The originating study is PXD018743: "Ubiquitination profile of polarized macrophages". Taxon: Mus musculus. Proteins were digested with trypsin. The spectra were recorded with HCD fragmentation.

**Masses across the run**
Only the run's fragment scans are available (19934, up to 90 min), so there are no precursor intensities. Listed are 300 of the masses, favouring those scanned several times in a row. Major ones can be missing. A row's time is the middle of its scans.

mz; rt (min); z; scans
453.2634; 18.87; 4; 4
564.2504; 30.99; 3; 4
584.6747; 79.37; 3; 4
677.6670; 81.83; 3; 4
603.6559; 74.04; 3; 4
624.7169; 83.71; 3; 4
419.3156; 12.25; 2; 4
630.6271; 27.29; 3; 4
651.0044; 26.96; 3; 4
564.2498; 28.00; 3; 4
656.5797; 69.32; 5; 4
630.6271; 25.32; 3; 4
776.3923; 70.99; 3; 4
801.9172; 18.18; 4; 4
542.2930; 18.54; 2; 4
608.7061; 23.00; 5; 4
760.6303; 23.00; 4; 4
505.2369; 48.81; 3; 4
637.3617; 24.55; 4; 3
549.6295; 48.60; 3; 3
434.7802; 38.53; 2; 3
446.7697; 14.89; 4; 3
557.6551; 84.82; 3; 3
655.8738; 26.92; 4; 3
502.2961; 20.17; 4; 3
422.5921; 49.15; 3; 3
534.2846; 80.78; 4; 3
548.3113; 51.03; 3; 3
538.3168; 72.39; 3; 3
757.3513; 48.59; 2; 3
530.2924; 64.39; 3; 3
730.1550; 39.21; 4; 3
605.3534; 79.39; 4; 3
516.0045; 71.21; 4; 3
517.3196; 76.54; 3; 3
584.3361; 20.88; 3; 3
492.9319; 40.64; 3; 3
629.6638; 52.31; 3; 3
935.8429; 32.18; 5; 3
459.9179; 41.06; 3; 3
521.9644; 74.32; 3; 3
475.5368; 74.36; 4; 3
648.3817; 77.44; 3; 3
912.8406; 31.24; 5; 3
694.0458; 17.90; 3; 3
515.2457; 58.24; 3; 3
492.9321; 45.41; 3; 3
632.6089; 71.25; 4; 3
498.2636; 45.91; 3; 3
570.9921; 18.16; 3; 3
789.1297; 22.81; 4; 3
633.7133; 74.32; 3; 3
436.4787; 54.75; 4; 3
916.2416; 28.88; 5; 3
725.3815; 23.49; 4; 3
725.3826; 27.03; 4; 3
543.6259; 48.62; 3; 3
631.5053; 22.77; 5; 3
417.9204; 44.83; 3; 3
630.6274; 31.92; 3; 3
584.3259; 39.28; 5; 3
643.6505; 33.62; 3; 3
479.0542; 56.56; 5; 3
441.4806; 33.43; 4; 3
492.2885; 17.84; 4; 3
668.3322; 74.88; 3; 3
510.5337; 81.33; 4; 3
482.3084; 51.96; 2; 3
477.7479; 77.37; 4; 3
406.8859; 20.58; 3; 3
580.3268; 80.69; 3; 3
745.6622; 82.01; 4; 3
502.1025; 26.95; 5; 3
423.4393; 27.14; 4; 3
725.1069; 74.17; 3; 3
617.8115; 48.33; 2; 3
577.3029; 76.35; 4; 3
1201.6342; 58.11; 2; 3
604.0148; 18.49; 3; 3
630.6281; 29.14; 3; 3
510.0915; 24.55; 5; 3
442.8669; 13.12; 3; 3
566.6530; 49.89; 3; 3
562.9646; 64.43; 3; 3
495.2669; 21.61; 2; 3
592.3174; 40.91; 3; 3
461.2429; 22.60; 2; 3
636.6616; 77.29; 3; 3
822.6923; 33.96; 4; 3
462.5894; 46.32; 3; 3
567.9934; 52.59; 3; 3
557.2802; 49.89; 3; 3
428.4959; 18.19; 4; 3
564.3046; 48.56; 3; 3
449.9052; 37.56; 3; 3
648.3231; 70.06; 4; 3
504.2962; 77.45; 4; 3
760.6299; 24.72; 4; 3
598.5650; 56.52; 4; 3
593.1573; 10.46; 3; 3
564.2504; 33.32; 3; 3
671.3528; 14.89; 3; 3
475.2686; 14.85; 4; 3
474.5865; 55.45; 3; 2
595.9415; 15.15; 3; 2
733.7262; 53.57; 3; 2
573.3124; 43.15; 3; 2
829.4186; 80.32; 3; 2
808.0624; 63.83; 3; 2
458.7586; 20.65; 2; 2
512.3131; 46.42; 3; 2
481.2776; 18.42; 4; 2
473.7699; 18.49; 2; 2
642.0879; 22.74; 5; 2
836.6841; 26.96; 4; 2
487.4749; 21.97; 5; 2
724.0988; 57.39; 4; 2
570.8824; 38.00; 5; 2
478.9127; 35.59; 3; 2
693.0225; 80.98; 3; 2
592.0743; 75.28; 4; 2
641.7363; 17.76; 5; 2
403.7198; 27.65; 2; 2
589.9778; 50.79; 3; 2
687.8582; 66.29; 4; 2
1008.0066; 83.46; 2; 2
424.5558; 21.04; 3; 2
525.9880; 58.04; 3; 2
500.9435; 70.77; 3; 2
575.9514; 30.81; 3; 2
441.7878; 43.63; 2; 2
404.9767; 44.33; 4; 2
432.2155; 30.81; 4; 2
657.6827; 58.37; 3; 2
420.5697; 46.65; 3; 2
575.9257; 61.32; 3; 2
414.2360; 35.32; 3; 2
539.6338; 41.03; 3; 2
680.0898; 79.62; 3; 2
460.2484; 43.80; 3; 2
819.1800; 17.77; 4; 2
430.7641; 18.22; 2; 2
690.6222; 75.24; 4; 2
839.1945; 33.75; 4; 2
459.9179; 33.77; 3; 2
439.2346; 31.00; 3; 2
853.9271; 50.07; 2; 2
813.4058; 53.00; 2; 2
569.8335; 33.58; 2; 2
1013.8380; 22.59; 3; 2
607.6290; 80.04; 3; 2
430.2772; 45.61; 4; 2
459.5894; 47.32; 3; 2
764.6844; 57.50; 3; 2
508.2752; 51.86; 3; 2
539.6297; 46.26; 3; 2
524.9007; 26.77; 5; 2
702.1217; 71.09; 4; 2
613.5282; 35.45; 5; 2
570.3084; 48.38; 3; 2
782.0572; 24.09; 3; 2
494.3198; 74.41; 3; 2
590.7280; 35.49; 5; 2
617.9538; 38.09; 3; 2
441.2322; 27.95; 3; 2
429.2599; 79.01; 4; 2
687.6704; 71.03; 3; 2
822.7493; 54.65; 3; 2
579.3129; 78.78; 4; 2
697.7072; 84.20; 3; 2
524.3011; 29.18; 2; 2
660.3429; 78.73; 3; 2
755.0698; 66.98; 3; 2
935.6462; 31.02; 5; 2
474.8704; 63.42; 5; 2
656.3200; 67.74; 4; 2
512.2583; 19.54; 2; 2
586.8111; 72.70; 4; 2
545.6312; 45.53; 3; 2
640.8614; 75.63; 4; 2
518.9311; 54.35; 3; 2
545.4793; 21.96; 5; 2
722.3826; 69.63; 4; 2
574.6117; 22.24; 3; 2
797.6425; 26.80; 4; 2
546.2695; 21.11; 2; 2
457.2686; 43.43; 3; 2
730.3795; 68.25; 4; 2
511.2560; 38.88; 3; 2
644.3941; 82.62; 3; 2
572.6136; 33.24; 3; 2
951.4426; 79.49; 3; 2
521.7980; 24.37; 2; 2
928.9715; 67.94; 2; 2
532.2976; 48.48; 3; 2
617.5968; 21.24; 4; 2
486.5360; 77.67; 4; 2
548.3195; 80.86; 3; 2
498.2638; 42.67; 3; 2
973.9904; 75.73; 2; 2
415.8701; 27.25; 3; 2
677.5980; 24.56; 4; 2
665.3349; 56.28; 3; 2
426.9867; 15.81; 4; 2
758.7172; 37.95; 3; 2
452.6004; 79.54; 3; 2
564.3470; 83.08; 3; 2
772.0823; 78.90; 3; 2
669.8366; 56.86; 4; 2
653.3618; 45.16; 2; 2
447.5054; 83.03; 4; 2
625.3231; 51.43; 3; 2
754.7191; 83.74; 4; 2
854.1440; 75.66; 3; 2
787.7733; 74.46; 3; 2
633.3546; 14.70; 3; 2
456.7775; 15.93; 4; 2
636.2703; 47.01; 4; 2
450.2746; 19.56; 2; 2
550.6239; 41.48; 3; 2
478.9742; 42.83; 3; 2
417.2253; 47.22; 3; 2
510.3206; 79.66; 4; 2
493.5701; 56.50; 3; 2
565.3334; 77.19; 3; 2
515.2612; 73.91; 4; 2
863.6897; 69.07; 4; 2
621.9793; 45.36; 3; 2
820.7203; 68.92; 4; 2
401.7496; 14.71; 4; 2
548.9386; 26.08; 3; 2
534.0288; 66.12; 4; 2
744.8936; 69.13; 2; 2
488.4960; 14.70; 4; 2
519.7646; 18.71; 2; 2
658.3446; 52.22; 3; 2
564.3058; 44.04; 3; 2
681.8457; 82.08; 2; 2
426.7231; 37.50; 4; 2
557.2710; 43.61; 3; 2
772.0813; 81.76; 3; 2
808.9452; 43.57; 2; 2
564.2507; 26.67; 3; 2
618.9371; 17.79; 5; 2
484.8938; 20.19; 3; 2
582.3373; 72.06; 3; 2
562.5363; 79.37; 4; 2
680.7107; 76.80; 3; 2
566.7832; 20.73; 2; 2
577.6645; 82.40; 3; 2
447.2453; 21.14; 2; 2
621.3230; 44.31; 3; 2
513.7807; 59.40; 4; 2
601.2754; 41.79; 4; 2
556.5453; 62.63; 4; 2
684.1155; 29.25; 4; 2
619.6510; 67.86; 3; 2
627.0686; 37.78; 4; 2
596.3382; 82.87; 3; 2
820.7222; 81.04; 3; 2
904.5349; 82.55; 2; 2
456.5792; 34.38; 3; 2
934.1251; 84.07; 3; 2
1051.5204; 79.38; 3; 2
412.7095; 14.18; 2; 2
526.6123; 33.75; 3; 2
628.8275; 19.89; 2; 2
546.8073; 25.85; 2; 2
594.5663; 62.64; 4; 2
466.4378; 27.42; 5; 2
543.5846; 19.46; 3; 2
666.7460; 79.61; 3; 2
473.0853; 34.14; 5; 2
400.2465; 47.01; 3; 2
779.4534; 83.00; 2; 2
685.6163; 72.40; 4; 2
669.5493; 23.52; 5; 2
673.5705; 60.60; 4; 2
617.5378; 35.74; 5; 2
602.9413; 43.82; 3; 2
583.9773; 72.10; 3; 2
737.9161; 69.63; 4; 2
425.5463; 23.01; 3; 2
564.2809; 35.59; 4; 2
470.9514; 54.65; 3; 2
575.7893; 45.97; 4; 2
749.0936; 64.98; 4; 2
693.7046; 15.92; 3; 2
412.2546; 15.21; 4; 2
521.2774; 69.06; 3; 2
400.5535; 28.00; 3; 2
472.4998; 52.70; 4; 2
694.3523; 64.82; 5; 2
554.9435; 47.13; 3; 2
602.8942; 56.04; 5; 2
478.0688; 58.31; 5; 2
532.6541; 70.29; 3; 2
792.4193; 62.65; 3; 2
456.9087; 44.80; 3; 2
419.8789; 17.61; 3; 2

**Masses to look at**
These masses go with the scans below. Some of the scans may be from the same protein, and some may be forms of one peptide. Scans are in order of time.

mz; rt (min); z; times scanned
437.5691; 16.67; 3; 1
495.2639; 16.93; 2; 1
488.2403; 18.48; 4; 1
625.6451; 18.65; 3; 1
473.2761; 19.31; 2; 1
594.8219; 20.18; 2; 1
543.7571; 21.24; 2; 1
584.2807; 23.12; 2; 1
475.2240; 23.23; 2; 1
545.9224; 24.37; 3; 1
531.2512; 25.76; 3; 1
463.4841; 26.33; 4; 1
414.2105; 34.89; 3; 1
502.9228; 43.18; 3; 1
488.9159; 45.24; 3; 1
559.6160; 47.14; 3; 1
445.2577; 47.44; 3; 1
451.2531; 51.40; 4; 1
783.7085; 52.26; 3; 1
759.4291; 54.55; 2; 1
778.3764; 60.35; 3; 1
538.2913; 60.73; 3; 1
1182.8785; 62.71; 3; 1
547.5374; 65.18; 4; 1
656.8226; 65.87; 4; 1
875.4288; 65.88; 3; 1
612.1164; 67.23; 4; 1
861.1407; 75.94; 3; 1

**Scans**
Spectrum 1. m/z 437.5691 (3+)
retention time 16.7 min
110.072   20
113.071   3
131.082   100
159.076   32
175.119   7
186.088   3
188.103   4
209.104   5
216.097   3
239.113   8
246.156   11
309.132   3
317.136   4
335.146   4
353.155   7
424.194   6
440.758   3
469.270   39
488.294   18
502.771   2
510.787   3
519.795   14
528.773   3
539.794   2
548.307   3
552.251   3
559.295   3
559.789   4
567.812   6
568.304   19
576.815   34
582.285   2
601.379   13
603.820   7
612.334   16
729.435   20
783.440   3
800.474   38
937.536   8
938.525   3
Possible peptides:
* SANTHAQIK(gg)AR (prob. 99%)
Protein: Growth/differentiation factor 15 (Gdf15, Q9Z0J7)
Annotated peaks:
175.119	y1 +R
246.156	y2 +A
488.294	y3 +K(gg)
601.379	y4 +I
729.435	y5 +Q
800.474	y6 +A
937.536	y7 +H
469.270	y7²⁺
519.795	y8²⁺ +T
576.815	y9²⁺ +N
612.334	y10²⁺ +A
159.076	b2 +SA
510.787	y8-H2O²⁺
567.812	y9-H2O²⁺
568.304	y9-NH3²⁺
603.820	y10-NH3²⁺
559.789	b10-H2O²⁺
131.082	a2
186.088	internal AN
188.103	internal NT-CO
209.104	internal HA
216.097	internal NT
239.113	internal TH
335.146	internal NTH-H2O
353.155	internal NTH
424.194	internal ANTH
110.072	immonium H

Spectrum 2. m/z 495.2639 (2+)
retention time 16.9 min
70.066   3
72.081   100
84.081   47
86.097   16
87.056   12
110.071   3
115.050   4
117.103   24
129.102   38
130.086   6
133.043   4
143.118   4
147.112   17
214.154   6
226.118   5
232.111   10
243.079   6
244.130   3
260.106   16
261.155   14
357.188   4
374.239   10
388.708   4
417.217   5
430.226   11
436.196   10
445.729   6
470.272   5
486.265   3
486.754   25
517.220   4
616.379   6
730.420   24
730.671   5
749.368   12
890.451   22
Possible peptides:
* VC(cam)NK(gg)INK (prob. 99%)
Protein: Ubiquitin carboxyl-terminal hydrolase 33 (Usp33, Q8R5K2)
Annotated peaks:
147.112	y1 +K
261.155	y2 +N
374.239	y3 +I
616.379	y4 +K(gg)
730.420	y5 +N
890.451	y6 +C(cam)
445.729	y6²⁺
260.106	b2 +VC(cam)
129.102	y1-H2O
130.086	y1-NH3
244.130	y2-NH3
232.111	a2
486.754	parent-NH3²⁺
357.188	internal NK(gg)
470.272	internal NK(gg)I
517.220	internal C(cam)NK(gg)
72.081	immonium V
84.081	immonium K-NH3
86.097	immonium L/I
87.056	immonium N
133.043	immonium C(cam)

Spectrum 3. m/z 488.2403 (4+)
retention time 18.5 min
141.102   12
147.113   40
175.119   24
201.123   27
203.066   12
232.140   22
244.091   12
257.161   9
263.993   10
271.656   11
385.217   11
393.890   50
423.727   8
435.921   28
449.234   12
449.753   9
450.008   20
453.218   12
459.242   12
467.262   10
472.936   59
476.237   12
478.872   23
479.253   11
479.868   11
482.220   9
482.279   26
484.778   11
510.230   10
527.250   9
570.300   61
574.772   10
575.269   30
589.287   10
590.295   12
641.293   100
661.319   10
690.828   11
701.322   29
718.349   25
Possible peptides:
* AK(gg)ANAVDQSHLHDSSQK (prob. 90%)
Protein: Phosphoinositide 3-kinase regulatory subunit 4 (Pik3r4, Q8VD65)
Annotated peaks:
147.113	y1 +K
449.234	y4 +SSQ
701.322	y6 +HD
476.237	y8²⁺ +HL
641.293	y11²⁺ +DQS
690.828	y12²⁺ +V
385.217	b3 +AK(gg)A
570.300	b5 +NA
257.161	y2-H2O
574.772	y10-H2O²⁺
575.269	y10-NH3²⁺

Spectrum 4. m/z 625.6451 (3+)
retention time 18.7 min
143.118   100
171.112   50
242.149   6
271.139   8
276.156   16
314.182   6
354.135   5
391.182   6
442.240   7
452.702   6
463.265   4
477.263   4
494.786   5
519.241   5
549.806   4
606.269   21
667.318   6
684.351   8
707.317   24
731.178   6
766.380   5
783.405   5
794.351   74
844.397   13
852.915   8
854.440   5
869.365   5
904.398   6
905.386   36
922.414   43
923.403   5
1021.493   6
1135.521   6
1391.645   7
Possible peptides:
* AVAK(gg)QQNVQSTSQDEK (prob. 99%)
Protein: WASH complex subunit 4 (Washc4, Q3UMB9)
Annotated peaks:
276.156	y2 +EK
391.182	y3 +D
519.241	y4 +Q
606.269	y5 +S
707.317	y6 +T
794.351	y7 +S
922.414	y8 +Q
1021.493	y9 +V
1135.521	y10 +N
1391.645	y12 +QQ
852.915	y14²⁺ +AK(gg)
171.112	b2 +AV
242.149	b3 +A
854.440	b7
477.263	b8²⁺ +V
904.398	y8-H2O
905.386	y8-NH3
452.702	y8-H2O²⁺
844.397	y14-NH3²⁺
143.118	a2
314.182	internal AK(gg)
442.240	internal AK(gg)Q

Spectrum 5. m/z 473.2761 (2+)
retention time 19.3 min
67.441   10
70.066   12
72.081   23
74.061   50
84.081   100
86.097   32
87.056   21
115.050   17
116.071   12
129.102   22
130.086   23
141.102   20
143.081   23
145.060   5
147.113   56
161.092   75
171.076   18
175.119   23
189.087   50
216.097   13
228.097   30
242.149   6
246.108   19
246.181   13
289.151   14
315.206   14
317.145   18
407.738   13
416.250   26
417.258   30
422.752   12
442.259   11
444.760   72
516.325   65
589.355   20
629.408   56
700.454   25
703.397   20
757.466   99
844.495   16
Possible peptides:
* TSGALVK(gg)R (prob. 99%)
Protein: Protein PML (Pml, Q60953)
Annotated peaks:
175.119	y1 +R
417.258	y2 +K(gg)
516.325	y3 +V
629.408	y4 +L
315.206	y4²⁺
757.466	y6 +GA
844.495	y7 +S
422.752	y7²⁺
189.087	b2 +TS
246.108	b3 +G
317.145	b4 +A
171.076	b2-H2O
228.097	b3-H2O
74.061	a1
161.092	a2
289.151	a4
145.060	internal SG
216.097	internal SGA
242.149	internal GAL
72.081	immonium V
86.097	immonium L/I

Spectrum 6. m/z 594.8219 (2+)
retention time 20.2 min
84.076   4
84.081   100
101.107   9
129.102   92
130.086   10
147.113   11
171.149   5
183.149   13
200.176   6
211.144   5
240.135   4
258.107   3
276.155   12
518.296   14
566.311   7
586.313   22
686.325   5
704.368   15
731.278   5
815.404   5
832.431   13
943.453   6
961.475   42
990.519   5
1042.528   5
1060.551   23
Possible peptides:
* KVEQWK(gg)EK (prob. 99%)
Protein: Polycomb group protein ASXL1 (Asxl1, P59598)
Annotated peaks:
147.113	y1 +K
276.155	y2 +E
518.296	y3 +K(gg)
704.368	y4 +W
832.431	y5 +Q
961.475	y6 +E
1060.551	y7 +V
1042.528	b7
129.102	y1-H2O
130.086	y1-NH3
815.404	y5-NH3
943.453	y6-H2O
211.144	b2-NH3
101.107	a1
200.176	a2
586.313	parent-NH3²⁺
258.107	internal EQ
686.325	internal EQWK(gg)
84.081	immonium K-NH3

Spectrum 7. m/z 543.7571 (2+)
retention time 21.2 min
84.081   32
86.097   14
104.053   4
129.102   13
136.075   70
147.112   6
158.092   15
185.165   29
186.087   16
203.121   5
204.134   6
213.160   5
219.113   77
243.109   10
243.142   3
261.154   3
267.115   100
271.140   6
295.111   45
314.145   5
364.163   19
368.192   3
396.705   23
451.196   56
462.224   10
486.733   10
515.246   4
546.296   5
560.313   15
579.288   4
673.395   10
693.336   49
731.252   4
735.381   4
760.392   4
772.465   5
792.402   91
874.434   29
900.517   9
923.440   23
Possible peptides:
* YMVK(gg)SC(cam)GK (prob. 99%)
Protein: Large ribosomal subunit protein uL16 (Rpl10, Q6ZWV3) (or a close relative)
Annotated peaks:
147.112	y1 +K
204.134	y2 +G
364.163	y3 +C(cam)
451.196	y4 +S
693.336	y5 +K(gg)
792.402	y6 +V
396.705	y6²⁺
923.440	y7 +M
462.224	y7²⁺
295.111	b2 +YM
129.102	y1-H2O
267.115	a2
84.081	immonium K-NH3
104.053	immonium M
136.075	immonium Y

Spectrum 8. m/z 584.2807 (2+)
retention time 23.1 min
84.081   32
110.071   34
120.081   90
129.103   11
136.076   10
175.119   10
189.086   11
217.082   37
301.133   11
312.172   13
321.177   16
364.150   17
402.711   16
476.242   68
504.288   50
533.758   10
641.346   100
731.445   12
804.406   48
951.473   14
Possible peptides:
* TDFYHSK(gg)R (prob. 99%)
Protein: Cyclin-dependent kinase inhibitor 1 (Cdkn1a, P39689)
Annotated peaks:
175.119	y1 +R
504.288	y3 +SK(gg)
641.346	y4 +H
321.177	y4²⁺
804.406	y5 +Y
402.711	y5²⁺
951.473	y6 +F
476.242	y6²⁺
533.758	y7²⁺ +D
217.082	b2 +TD
364.150	b3 +F
312.172	y4-H2O²⁺
189.086	a2
110.071	immonium H
120.081	immonium F
136.076	immonium Y

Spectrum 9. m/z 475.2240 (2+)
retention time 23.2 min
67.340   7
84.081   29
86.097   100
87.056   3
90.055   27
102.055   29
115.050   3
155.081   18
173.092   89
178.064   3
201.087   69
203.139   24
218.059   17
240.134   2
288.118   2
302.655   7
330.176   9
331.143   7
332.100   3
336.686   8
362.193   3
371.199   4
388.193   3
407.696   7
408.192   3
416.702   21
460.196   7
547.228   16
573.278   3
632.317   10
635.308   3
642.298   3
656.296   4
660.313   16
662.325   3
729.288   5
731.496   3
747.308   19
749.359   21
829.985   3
Possible peptides:
* AESK(gg)GC(cam)LA (prob. 98%)
Protein: Protein PML (Pml, Q60953)
Annotated peaks:
90.055	y1 +A
203.139	y2 +L
662.325	y5 +K(gg)GC(cam)
749.359	y6 +S
201.087	b2 +AE
288.118	b3 +S
747.308	b6 +K(gg)GC(cam)
173.092	a2
218.059	internal GC(cam)
330.176	internal SK(gg)
331.143	internal GC(cam)L
460.196	internal K(gg)GC(cam)
547.228	internal SK(gg)GC(cam)
573.278	internal K(gg)GC(cam)L
86.097	immonium L/I
102.055	immonium E

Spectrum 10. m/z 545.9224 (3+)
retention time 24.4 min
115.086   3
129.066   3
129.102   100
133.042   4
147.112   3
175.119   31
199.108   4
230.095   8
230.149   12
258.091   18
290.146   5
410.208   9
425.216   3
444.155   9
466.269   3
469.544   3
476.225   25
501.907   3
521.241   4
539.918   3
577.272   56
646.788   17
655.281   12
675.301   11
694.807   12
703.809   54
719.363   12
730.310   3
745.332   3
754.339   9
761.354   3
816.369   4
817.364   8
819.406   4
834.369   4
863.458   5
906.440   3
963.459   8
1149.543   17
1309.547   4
Possible peptides:
* KTPC(cam)GEGSK(gg)TWDR (prob. 99%)
Protein: Small ribosomal subunit protein uS10 (Rps20, P60867)
Annotated peaks:
175.119	y1 +R
290.146	y2 +D
476.225	y3 +W
577.272	y4 +T
819.406	y5 +K(gg)
410.208	y5²⁺
906.440	y6 +S
963.459	y7 +G
1309.547	y10 +C(cam)GE
655.281	y10²⁺
703.809	y11²⁺ +P
469.544	y11³⁺
754.339	y12²⁺ +T
230.149	b2 +KT
730.310	b7
694.807	y11-H2O²⁺
745.332	y12-H2O²⁺
521.241	b9-H2O²⁺
539.918	parent-H2O³⁺
199.108	internal TP
230.095	internal PC(cam)-CO
258.091	internal PC(cam)
444.155	internal PC(cam)GE
133.042	immonium C(cam)

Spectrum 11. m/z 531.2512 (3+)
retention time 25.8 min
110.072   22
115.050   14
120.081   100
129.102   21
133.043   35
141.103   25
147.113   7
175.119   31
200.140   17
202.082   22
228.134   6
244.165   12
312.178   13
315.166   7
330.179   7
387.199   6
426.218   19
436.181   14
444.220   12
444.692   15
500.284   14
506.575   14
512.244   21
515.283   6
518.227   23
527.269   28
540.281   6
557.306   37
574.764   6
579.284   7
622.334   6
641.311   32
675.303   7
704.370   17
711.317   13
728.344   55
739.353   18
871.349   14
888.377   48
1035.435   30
Possible peptides:
* K(gg)SNIFC(cam)SNTNHR (prob. 99%)
Protein: Protein PML (Pml, Q60953)
Annotated peaks:
175.119	y1 +R
312.178	y2 +H
426.218	y3 +N
527.269	y4 +T
641.311	y5 +N
728.344	y6 +S
888.377	y7 +C(cam)
444.692	y7²⁺
1035.435	y8 +F
518.227	y8²⁺
574.764	y9²⁺ +I
675.303	y11²⁺ +SN
330.179	b2 +K(gg)S
444.220	b3 +N
557.306	b4 +I
704.370	b5 +F
711.317	y6-NH3
871.349	y7-NH3
436.181	y7-NH3²⁺
540.281	b4-NH3
200.140	internal NI-CO
202.082	internal SN
228.134	internal NI
315.166	internal SNI
110.072	immonium H
120.081	immonium F
133.043	immonium C(cam)

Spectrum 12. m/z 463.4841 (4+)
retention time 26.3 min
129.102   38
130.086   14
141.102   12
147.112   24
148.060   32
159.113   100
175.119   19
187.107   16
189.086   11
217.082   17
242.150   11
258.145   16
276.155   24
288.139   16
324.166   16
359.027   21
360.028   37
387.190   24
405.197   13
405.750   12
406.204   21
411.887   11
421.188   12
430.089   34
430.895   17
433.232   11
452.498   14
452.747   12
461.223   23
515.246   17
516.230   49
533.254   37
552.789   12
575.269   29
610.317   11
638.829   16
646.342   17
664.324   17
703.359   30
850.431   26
Possible peptides:
* SVHHNPSK(gg)FGIQEEK (prob. 99%)
Protein: WASH complex subunit 4 (Washc4, Q3UMB9)
Annotated peaks:
147.112	y1 +K
276.155	y2 +E
405.197	y3 +E
533.254	y4 +Q
646.342	y5 +I
703.359	y6 +G
850.431	y7 +F
638.829	y10²⁺ +PSK(gg)
187.107	b2 +SV
324.166	b3 +H
461.223	b4 +H
575.269	b5 +N
288.139	b5²⁺
129.102	y1-H2O
130.086	y1-NH3
258.145	y2-H2O
387.190	y3-H2O
515.246	y4-H2O
516.230	y4-NH3
159.113	a2
433.232	a4
242.150	internal IQ

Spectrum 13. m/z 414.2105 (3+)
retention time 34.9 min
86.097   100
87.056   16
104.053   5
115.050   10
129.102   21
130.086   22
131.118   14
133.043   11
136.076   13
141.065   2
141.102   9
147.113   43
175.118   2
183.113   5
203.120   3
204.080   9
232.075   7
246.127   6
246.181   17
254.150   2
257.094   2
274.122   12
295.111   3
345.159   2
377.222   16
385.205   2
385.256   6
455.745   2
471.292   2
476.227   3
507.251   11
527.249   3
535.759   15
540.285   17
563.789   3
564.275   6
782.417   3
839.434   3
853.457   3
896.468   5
Possible peptides:
* IC(cam)ANK(gg)YMVK (prob. 99%)
Protein: Large ribosomal subunit protein uL16 (Rpl10, Q6ZWV3) (or a close relative)
Annotated peaks:
147.113	y1 +K
246.181	y2 +V
377.222	y3 +M
540.285	y4 +Y
782.417	y5 +K(gg)
896.468	y6 +N
564.275	y8²⁺ +C(cam)A
274.122	b2 +IC(cam)
345.159	b3 +A
129.102	y1-H2O
130.086	y1-NH3
246.127	a2
204.080	internal C(cam)A-CO
232.075	internal C(cam)A
295.111	internal YM
86.097	immonium L/I
87.056	immonium N
104.053	immonium M
133.043	immonium C(cam)
136.076	immonium Y

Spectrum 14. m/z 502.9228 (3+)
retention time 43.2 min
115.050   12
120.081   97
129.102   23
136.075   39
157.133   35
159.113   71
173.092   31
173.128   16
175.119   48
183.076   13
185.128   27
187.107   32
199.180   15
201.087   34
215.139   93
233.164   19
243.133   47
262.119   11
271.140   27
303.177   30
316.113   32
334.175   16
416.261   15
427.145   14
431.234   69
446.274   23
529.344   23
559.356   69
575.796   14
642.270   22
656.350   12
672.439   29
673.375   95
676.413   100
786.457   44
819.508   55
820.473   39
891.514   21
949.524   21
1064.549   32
Possible peptides:
* LEAEDYLK(gg)QQR (prob. 99%)
Protein: Phosphoinositide 3-kinase regulatory subunit 4 (Pik3r4, Q8VD65)
Annotated peaks:
175.119	y1 +R
303.177	y2 +Q
431.234	y3 +Q
673.375	y4 +K(gg)
786.457	y5 +L
949.524	y6 +Y
1064.549	y7 +D
243.133	b2 +LE
656.350	y4-NH3
215.139	a2
316.113	internal AED
136.075	immonium Y

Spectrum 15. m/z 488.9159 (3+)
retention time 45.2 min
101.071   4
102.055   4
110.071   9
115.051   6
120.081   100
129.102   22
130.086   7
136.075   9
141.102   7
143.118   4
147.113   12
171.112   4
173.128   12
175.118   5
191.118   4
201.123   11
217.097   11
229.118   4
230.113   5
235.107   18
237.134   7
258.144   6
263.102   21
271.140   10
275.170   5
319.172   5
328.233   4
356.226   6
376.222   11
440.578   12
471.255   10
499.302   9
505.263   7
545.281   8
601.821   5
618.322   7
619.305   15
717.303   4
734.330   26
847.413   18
Possible peptides:
* FDLK(gg)IDNETQK (prob. 99%)
Protein: Protein PML (Pml, Q60953)
Annotated peaks:
147.113	y1 +K
275.170	y2 +Q
376.222	y3 +T
505.263	y4 +E
619.305	y5 +N
734.330	y6 +D
847.413	y7 +I
545.281	y8²⁺ +K(gg)
601.821	y9²⁺ +L
263.102	b2 +FD
618.322	b4 +LK(gg)
129.102	y1-H2O
130.086	y1-NH3
258.144	y2-NH3
717.303	y6-NH3
235.107	a2
201.123	internal DL-CO
229.118	internal DL
230.113	internal TQ
328.233	internal LK(gg)-CO
356.226	internal LK(gg)
471.255	internal DLK(gg)
101.071	immonium Q
102.055	immonium E
120.081	immonium F

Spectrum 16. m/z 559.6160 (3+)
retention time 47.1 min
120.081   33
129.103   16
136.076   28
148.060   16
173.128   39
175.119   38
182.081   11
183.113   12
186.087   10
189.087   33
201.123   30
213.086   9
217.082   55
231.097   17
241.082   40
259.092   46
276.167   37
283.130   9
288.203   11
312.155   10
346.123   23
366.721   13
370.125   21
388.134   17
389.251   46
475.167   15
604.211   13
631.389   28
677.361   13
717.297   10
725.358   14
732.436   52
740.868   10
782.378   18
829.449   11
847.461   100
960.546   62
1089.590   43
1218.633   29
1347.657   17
Possible peptides:
* ISEEEELDTK(gg)LTR (prob. 99%)
Protein: Astrocytic phosphoprotein PEA-15 (Pea15, Q62048)
Annotated peaks:
175.119	y1 +R
276.167	y2 +T
389.251	y3 +L
631.389	y4 +K(gg)
732.436	y5 +T
366.721	y5²⁺
847.461	y6 +D
960.546	y7 +L
1089.590	y8 +E
1218.633	y9 +E
782.378	y12²⁺ +SEE
201.123	b2 +IS
717.297	b6
829.449	y6-H2O
183.113	b2-H2O
312.155	b3-H2O
173.128	a2
189.087	internal SE-CO
217.082	internal SE
231.097	internal EE-CO
241.082	internal EE-H2O
259.092	internal EE
346.123	internal SEE
370.125	internal EEE-H2O
388.134	internal EEE
475.167	internal SEEE

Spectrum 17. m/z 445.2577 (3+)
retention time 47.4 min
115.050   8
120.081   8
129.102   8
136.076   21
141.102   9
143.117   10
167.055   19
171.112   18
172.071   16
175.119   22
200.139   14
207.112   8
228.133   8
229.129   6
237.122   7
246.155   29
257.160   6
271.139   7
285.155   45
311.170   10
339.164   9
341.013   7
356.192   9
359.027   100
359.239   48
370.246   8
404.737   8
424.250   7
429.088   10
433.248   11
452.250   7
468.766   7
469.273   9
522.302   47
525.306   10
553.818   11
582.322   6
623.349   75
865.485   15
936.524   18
Possible peptides:
* LGNLAK(gg)TYLAR (prob. 99%)
Protein: Protein PML (Pml, Q60953)
Annotated peaks:
175.119	y1 +R
246.155	y2 +A
359.239	y3 +L
522.302	y4 +Y
623.349	y5 +T
865.485	y6 +K(gg)
433.248	y6²⁺
936.524	y7 +A
468.766	y7²⁺
525.306	y8²⁺ +L
171.112	b2 +LG
285.155	b3 +N
469.273	b5 +LA
229.129	y2-NH3
452.250	b5-NH3
143.117	a2
257.160	a3
172.071	internal GN
200.139	internal NL-CO
228.133	internal NL
356.192	internal GNLA
136.076	immonium Y

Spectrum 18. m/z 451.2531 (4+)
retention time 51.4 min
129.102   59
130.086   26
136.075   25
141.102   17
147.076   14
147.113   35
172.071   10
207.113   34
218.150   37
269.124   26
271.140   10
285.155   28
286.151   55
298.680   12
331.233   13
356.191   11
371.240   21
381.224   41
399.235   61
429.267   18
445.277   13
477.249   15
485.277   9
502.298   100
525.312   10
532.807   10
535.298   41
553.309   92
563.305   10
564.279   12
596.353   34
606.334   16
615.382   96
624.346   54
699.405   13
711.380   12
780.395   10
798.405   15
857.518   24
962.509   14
Possible peptides:
* ERIPGASSFK(gg)LGNLAK (prob. 99%)
Protein: Protein PML (Pml, Q60953)
Annotated peaks:
147.113	y1 +K
218.150	y2 +A
331.233	y3 +L
445.277	y4 +N
502.298	y5 +G
615.382	y6 +L
857.518	y7 +K(gg)
429.267	y7²⁺
286.151	b2 +ER
399.235	b3 +I
553.309	b5 +PG
624.346	b6 +A
711.380	b7 +S
356.191	b7²⁺
798.405	b8 +S
129.102	y1-H2O
130.086	y1-NH3
269.124	b2-NH3
381.224	b3-H2O
535.298	b5-H2O
606.334	b6-H2O
780.395	b8-H2O
371.240	a3
525.312	a5
596.353	a6
172.071	internal GN
285.155	internal LGN
477.249	internal SFK(gg)
564.279	internal SSFK(gg)

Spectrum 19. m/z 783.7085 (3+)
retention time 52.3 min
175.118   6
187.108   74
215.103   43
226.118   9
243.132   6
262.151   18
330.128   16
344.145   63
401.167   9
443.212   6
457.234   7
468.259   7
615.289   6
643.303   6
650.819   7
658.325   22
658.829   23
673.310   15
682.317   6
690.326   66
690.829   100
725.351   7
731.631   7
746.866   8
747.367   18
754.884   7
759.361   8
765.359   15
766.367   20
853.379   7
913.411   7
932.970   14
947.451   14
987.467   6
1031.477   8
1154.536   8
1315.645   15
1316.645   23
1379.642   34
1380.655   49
Possible peptides:
* DVELAEEALPQK(gg)M(ox)GGFQNSR (prob. 99%)
Protein: Tumor necrosis factor (Tnf, P06804)
Annotated peaks:
175.118	y1 +R
262.151	y2 +S
765.359	y7
1154.536	y9 +K(gg)M(ox)
1379.642	y11 +PQ
690.326	y11²⁺
746.866	y12²⁺ +L
215.103	b2 +DV
344.145	b3 +E
457.234	b4 +L
987.467	b17²⁺
1315.645	y11-CH4SO
658.325	y11-CH4SO²⁺
187.108	a2
226.118	internal PQ
243.132	internal EL
330.128	internal AEE
401.167	internal AEEA
443.212	internal ELAE
468.259	internal PQK(gg)
615.289	internal PQK(gg)M(ox)
658.829	y11-CH4SO²⁺ 13C
690.829	y11²⁺ 13C
1316.645	y11-CH4SO 13C
1380.655	y11 13C

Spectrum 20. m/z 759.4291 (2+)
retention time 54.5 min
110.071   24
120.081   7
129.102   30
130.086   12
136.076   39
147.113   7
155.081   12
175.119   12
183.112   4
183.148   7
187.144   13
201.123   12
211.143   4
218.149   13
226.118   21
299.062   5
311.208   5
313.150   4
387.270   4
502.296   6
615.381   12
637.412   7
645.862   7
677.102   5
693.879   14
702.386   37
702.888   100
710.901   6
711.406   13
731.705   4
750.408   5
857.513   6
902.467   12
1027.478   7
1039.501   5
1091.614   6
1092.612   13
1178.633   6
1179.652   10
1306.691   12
Possible peptides:
* IPGASSFK(gg)LGNLAK isolated at M+1 (prob. 99%)
Protein: Protein PML (Pml, Q60953)
Annotated peaks:
147.113	y1 +K
218.149	y2 +A
502.296	y5 +GNL
615.381	y6 +L
857.513	y7 +K(gg)
1091.614	y9 +SF
1178.633	y10 +S
1306.691	y12 +GA
702.386	y13²⁺ +P
211.143	b2 +IP
902.467	b8
129.102	y1-H2O
130.086	y1-NH3
201.123	y2-NH3
693.879	y13-NH3²⁺
183.148	a2
750.408	parent-NH3²⁺
226.118	internal PGA
313.150	internal PGAS
120.081	immonium F
702.888	y13²⁺ 13C
1092.612	y9 13C

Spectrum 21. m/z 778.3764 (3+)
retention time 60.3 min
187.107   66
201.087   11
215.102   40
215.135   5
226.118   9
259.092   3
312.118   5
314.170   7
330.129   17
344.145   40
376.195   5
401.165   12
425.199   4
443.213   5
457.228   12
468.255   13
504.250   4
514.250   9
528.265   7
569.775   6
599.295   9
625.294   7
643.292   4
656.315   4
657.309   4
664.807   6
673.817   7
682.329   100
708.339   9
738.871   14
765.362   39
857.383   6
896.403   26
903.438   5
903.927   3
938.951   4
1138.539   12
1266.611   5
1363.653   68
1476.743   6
Relative to scan 19, this peptide measures about 16.00 Da lighter. Shared peaks include scan 19's b2, b3, b4 and y7. Moved by the same mass, divided by the ion's charge: that scan's y9 to 1138.539, y11 to 1363.653, y11²⁺ to 682.329, y12²⁺ to 738.871.
Possible peptides:
* DVELAEEALPQK(gg)MGGFQNSR (prob. 99%)
Protein: Tumor necrosis factor (Tnf, P06804)
Annotated peaks:
376.195	y3 +NSR
504.250	y4 +Q
708.339	y6 +GF
765.362	y7 +G
896.403	y8 +M
1138.539	y9 +K(gg)
569.775	y9²⁺
1363.653	y11 +PQ
682.329	y11²⁺
1476.743	y12 +L
738.871	y12²⁺
903.438	y15²⁺ +EEA
938.951	y16²⁺ +A
215.102	b2 +DV
344.145	b3 +E
457.228	b4 +L
528.265	b5 +A
657.309	b6 +E
857.383	b8 +EA
625.294	y10-NH3²⁺
673.817	y11-NH3²⁺
187.107	a2
201.087	internal AE
226.118	internal PQ
259.092	internal EE
312.118	internal AEE-H2O
314.170	internal ELA
330.129	internal AEE
401.165	internal AEEA
443.213	internal ELAE
468.255	internal PQK(gg)
599.295	internal PQK(gg)M
656.315	internal PQK(gg)MG

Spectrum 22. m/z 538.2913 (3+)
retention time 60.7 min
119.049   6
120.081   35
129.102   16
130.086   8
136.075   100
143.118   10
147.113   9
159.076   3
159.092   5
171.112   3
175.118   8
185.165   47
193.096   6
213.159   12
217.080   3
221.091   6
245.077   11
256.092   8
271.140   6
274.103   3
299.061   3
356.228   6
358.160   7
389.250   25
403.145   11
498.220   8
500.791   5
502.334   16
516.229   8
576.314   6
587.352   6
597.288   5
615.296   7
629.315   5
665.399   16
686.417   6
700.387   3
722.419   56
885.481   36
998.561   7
Possible peptides:
* VLGTDELYGYLK(gg)K (prob. 99%)
Protein: Casein kinase II subunit alpha' (Csnk2a2, O54833)
Annotated peaks:
147.113	y1 +K
389.250	y2 +K(gg)
502.334	y3 +L
665.399	y4 +Y
722.419	y5 +G
885.481	y6 +Y
998.561	y7 +L
213.159	b2 +VL
615.296	b6
129.102	y1-H2O
130.086	y1-NH3
597.288	b6-H2O
185.165	a2
143.118	internal LG-CO
159.076	internal GT
171.112	internal LG
193.096	internal YG-CO
217.080	internal TD
221.091	internal YG
245.077	internal DE
256.092	internal GTD-H2O
274.103	internal GTD
356.228	internal LK(gg)
358.160	internal DEL
403.145	internal GTDE
576.314	internal GYLK(gg)
136.075	immonium Y

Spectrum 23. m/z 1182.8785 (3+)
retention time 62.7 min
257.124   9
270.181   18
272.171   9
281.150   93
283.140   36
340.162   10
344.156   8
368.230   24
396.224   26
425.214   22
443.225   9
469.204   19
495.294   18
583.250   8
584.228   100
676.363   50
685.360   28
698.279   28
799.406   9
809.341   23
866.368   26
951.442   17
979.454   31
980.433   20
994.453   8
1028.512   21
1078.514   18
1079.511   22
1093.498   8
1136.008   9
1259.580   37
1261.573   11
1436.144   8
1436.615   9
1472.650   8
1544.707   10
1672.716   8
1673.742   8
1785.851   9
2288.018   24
Possible peptides: unknown

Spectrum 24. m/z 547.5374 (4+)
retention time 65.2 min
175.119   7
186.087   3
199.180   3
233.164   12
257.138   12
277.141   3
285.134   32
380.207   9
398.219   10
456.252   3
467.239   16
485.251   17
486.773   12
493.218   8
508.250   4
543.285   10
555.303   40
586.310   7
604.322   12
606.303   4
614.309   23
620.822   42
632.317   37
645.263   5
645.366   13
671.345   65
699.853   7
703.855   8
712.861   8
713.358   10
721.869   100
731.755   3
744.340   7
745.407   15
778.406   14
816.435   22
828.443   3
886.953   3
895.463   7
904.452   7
Possible peptides:
* HFLSFLTTMHRPILAC(cam)SR (prob. 99%)
Protein: Protein PML (Pml, Q60953)
Annotated peaks:
175.119	y1 +R
493.218	y4 +AC(cam)S
606.303	y5 +L
816.435	y7 +PI
486.773	y8²⁺ +R
555.303	y9²⁺ +H
620.822	y10²⁺ +M
671.345	y11²⁺ +T
721.869	y12²⁺ +T
778.406	y13²⁺ +L
895.463	y15²⁺ +SF
285.134	b2 +HF
398.219	b3 +L
485.251	b4 +S
632.317	b5 +F
745.407	b6 +L
712.861	y12-H2O²⁺
713.358	y12-NH3²⁺
886.953	y15-NH3²⁺
380.207	b3-H2O
467.239	b4-H2O
614.309	b5-H2O
828.443	b7-H2O
257.138	a2
604.322	a5
543.285	parent-NH3⁴⁺

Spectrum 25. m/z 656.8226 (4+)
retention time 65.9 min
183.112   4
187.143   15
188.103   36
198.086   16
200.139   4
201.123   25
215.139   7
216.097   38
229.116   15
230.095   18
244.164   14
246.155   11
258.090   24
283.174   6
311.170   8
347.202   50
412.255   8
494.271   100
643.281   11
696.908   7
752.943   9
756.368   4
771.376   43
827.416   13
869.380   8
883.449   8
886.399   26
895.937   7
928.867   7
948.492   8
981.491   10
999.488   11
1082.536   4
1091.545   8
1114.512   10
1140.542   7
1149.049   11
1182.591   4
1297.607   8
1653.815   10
Possible peptides:
* NTLDGYGIHPK(gg)SIDLDNYFTAR (prob. 90%)
Protein: Endoplasmic reticulum membrane sensor NFE2L1 (Nfe2l1, Q61985)
Annotated peaks:
246.155	y2 +AR
347.202	y3 +T
494.271	y4 +F
771.376	y6 +NY
886.399	y7 +D
999.488	y8 +L
1114.512	y9 +D
1653.815	y13
827.416	y13²⁺
895.937	y14²⁺ +H
216.097	b2 +NT
869.380	y7-NH3
1297.607	y11-NH3
198.086	b2-H2O
311.170	b3-H2O
188.103	a2
183.112	internal SI-H2O
187.143	internal TL-CO
201.123	internal SI
215.139	internal TL
229.116	internal LD

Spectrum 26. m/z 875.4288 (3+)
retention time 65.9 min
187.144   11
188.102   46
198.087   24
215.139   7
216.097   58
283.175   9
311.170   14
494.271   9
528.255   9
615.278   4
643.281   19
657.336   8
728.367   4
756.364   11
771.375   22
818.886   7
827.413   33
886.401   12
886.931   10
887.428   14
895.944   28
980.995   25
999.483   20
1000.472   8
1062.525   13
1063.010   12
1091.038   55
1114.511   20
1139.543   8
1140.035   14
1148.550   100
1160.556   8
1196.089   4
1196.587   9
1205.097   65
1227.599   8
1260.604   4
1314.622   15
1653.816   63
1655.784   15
Same neutral mass as scan 25, at another charge and at about the same time. Shared peaks include scan 25's y4, y6, y7, y8, y9, y13, y13²⁺ and y14²⁺.
Possible peptides:
* NTLDGYGIHPK(gg)SIDLDNYFTAR (prob. 99%)
Protein: Endoplasmic reticulum membrane sensor NFE2L1 (Nfe2l1, Q61985)
Annotated peaks:
494.271	y4
657.336	y5 +Y
771.375	y6 +N
886.401	y7 +D
999.483	y8 +L
1114.511	y9 +D
1227.599	y10 +I
1314.622	y11 +S
1653.816	y13 +PK(gg)
827.413	y13²⁺
895.944	y14²⁺ +H
980.995	y16²⁺ +GI
1062.525	y17²⁺ +Y
1091.038	y18²⁺ +G
1148.550	y19²⁺ +D
1205.097	y20²⁺ +L
216.097	b2 +NT
1139.543	b19²⁺
886.931	y14-H2O²⁺
887.428	y14-NH3²⁺
1140.035	y19-NH3²⁺
1196.089	y20-H2O²⁺
1196.587	y20-NH3²⁺
198.087	b2-H2O
311.170	b3-H2O
188.102	a2
187.144	internal TL-CO
215.139	internal TL

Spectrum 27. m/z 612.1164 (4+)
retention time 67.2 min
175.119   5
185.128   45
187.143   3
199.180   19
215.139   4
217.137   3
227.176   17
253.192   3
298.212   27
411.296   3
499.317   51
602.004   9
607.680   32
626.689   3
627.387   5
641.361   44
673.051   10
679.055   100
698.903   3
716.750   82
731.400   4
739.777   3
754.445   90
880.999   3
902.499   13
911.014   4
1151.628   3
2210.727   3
Possible peptides:
* ALLLLTPTARPWDITRPLK(gg)R (prob. 90%)
Protein: Growth/differentiation factor 15 (Gdf15, Q9Z0J7)
Annotated peaks:
175.119	y1 +R
627.387	y4 +PLK(gg)
499.317	y7²⁺ +ITR
911.014	y14²⁺
607.680	y14³⁺
641.361	y15³⁺ +T
679.055	y16³⁺ +L
716.750	y17³⁺ +L
754.445	y18³⁺ +L
185.128	b2 +AL
298.212	b3 +L
411.296	b4 +L
902.499	y14-NH3²⁺
187.143	internal LT-CO
199.180	internal LL-CO
215.139	internal LT
227.176	internal LL

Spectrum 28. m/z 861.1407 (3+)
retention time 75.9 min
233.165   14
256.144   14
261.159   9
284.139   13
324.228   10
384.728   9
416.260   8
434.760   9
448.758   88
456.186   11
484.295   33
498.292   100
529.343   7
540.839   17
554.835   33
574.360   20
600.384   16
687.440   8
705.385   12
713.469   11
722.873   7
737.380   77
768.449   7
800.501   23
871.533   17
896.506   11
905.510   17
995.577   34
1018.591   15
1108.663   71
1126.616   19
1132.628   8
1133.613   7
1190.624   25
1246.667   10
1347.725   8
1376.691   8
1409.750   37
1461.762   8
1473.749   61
Possible peptides:
* RRISNLLNIM(ox)EPSLLQFYISR isolated at M+2 (prob. 60%)
Protein: Ubiquitin carboxyl-terminal hydrolase 33 (Usp33, Q8R5K2), if the peptide is right
Annotated peaks:
1126.616	y9
484.295	b8²⁺
540.839	b9²⁺ +I

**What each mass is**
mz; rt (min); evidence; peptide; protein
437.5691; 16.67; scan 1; SANTHAQIK(gg)AR; Gdf15
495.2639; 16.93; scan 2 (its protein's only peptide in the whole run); VC(cam)NK(gg)INK; Usp33 (rests on one peptide)
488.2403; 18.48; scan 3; AK(gg)ANAVDQSHLHDSSQK; Pik3r4
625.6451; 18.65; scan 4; AVAK(gg)QQNVQSTSQDEK; Washc4
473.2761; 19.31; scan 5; TSGALVK(gg)R; Pml
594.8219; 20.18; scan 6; KVEQWK(gg)EK; Asxl1
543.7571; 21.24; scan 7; YMVK(gg)SC(cam)GK; Rpl10 (or a close relative)
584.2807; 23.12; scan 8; TDFYHSK(gg)R; Cdkn1a
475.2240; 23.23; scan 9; AESK(gg)GC(cam)LA; Pml
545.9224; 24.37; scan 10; KTPC(cam)GEGSK(gg)TWDR; Rps20
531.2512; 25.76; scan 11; K(gg)SNIFC(cam)SNTNHR; Pml
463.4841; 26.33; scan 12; SVHHNPSK(gg)FGIQEEK; Washc4
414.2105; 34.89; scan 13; IC(cam)ANK(gg)YMVK; Rpl10 (or a close relative)
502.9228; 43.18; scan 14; LEAEDYLK(gg)QQR; Pik3r4
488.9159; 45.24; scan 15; FDLK(gg)IDNETQK; Pml
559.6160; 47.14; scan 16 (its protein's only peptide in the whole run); ISEEEELDTK(gg)LTR; Pea15 (rests on one peptide)
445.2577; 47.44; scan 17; LGNLAK(gg)TYLAR; Pml
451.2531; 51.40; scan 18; ERIPGASSFK(gg)LGNLAK; Pml
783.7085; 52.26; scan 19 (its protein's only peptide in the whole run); DVELAEEALPQK(gg)M(ox)GGFQNSR; Tnf (rests on one peptide)
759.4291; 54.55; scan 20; IPGASSFK(gg)LGNLAK isolated at M+1; Pml
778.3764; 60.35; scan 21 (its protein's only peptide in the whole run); DVELAEEALPQK(gg)MGGFQNSR; Tnf (rests on one peptide)
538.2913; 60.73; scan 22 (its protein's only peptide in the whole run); VLGTDELYGYLK(gg)K; Csnk2a2 (rests on one peptide)
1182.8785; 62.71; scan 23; not assigned; -
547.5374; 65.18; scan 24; HFLSFLTTMHRPILAC(cam)SR; Pml
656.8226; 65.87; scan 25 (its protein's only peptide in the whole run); NTLDGYGIHPK(gg)SIDLDNYFTAR; Nfe2l1 (rests on one peptide)
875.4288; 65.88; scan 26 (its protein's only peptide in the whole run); NTLDGYGIHPK(gg)SIDLDNYFTAR; Nfe2l1 (rests on one peptide)
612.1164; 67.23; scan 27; ALLLLTPTARPWDITRPLK(gg)R; Gdf15
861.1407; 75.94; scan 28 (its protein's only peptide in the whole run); RRISNLLNIM(ox)EPSLLQFYISR isolated at M+2 (uncertain); Usp33, if the peptide is right (rests on one peptide)

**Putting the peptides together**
- Scans 1 and 27: 2 peptides of Growth/differentiation factor 15 (Gdf15, Q9Z0J7). These scans cover residues 124-143 and 245-255 of its 303 residues.
- Scans 3 and 14: 2 peptides of Phosphoinositide 3-kinase regulatory subunit 4 (Pik3r4, Q8VD65). These scans cover residues 302-312 and 800-816 of its 1358 residues.
- Scans 4 and 12: 2 peptides of WASH complex subunit 4 (Washc4, Q3UMB9). These scans cover residues 226-240 and 1086-1101 of its 1173 residues.
- Scans 5, 9, 11, 15, 17, 18, 20 and 24: 8 peptides of Protein PML (Pml, Q60953). These scans cover residues 188-199, 332-339, 623-633, 670-687, 725-745 and 878-885 of its 885 residues.
- Scans 7 and 13: 2 peptides of Large ribosomal subunit protein uL16 (Rpl10, Q6ZWV3). These scans cover residues 70-82 of its 214 residues. Each could also come from a close relative.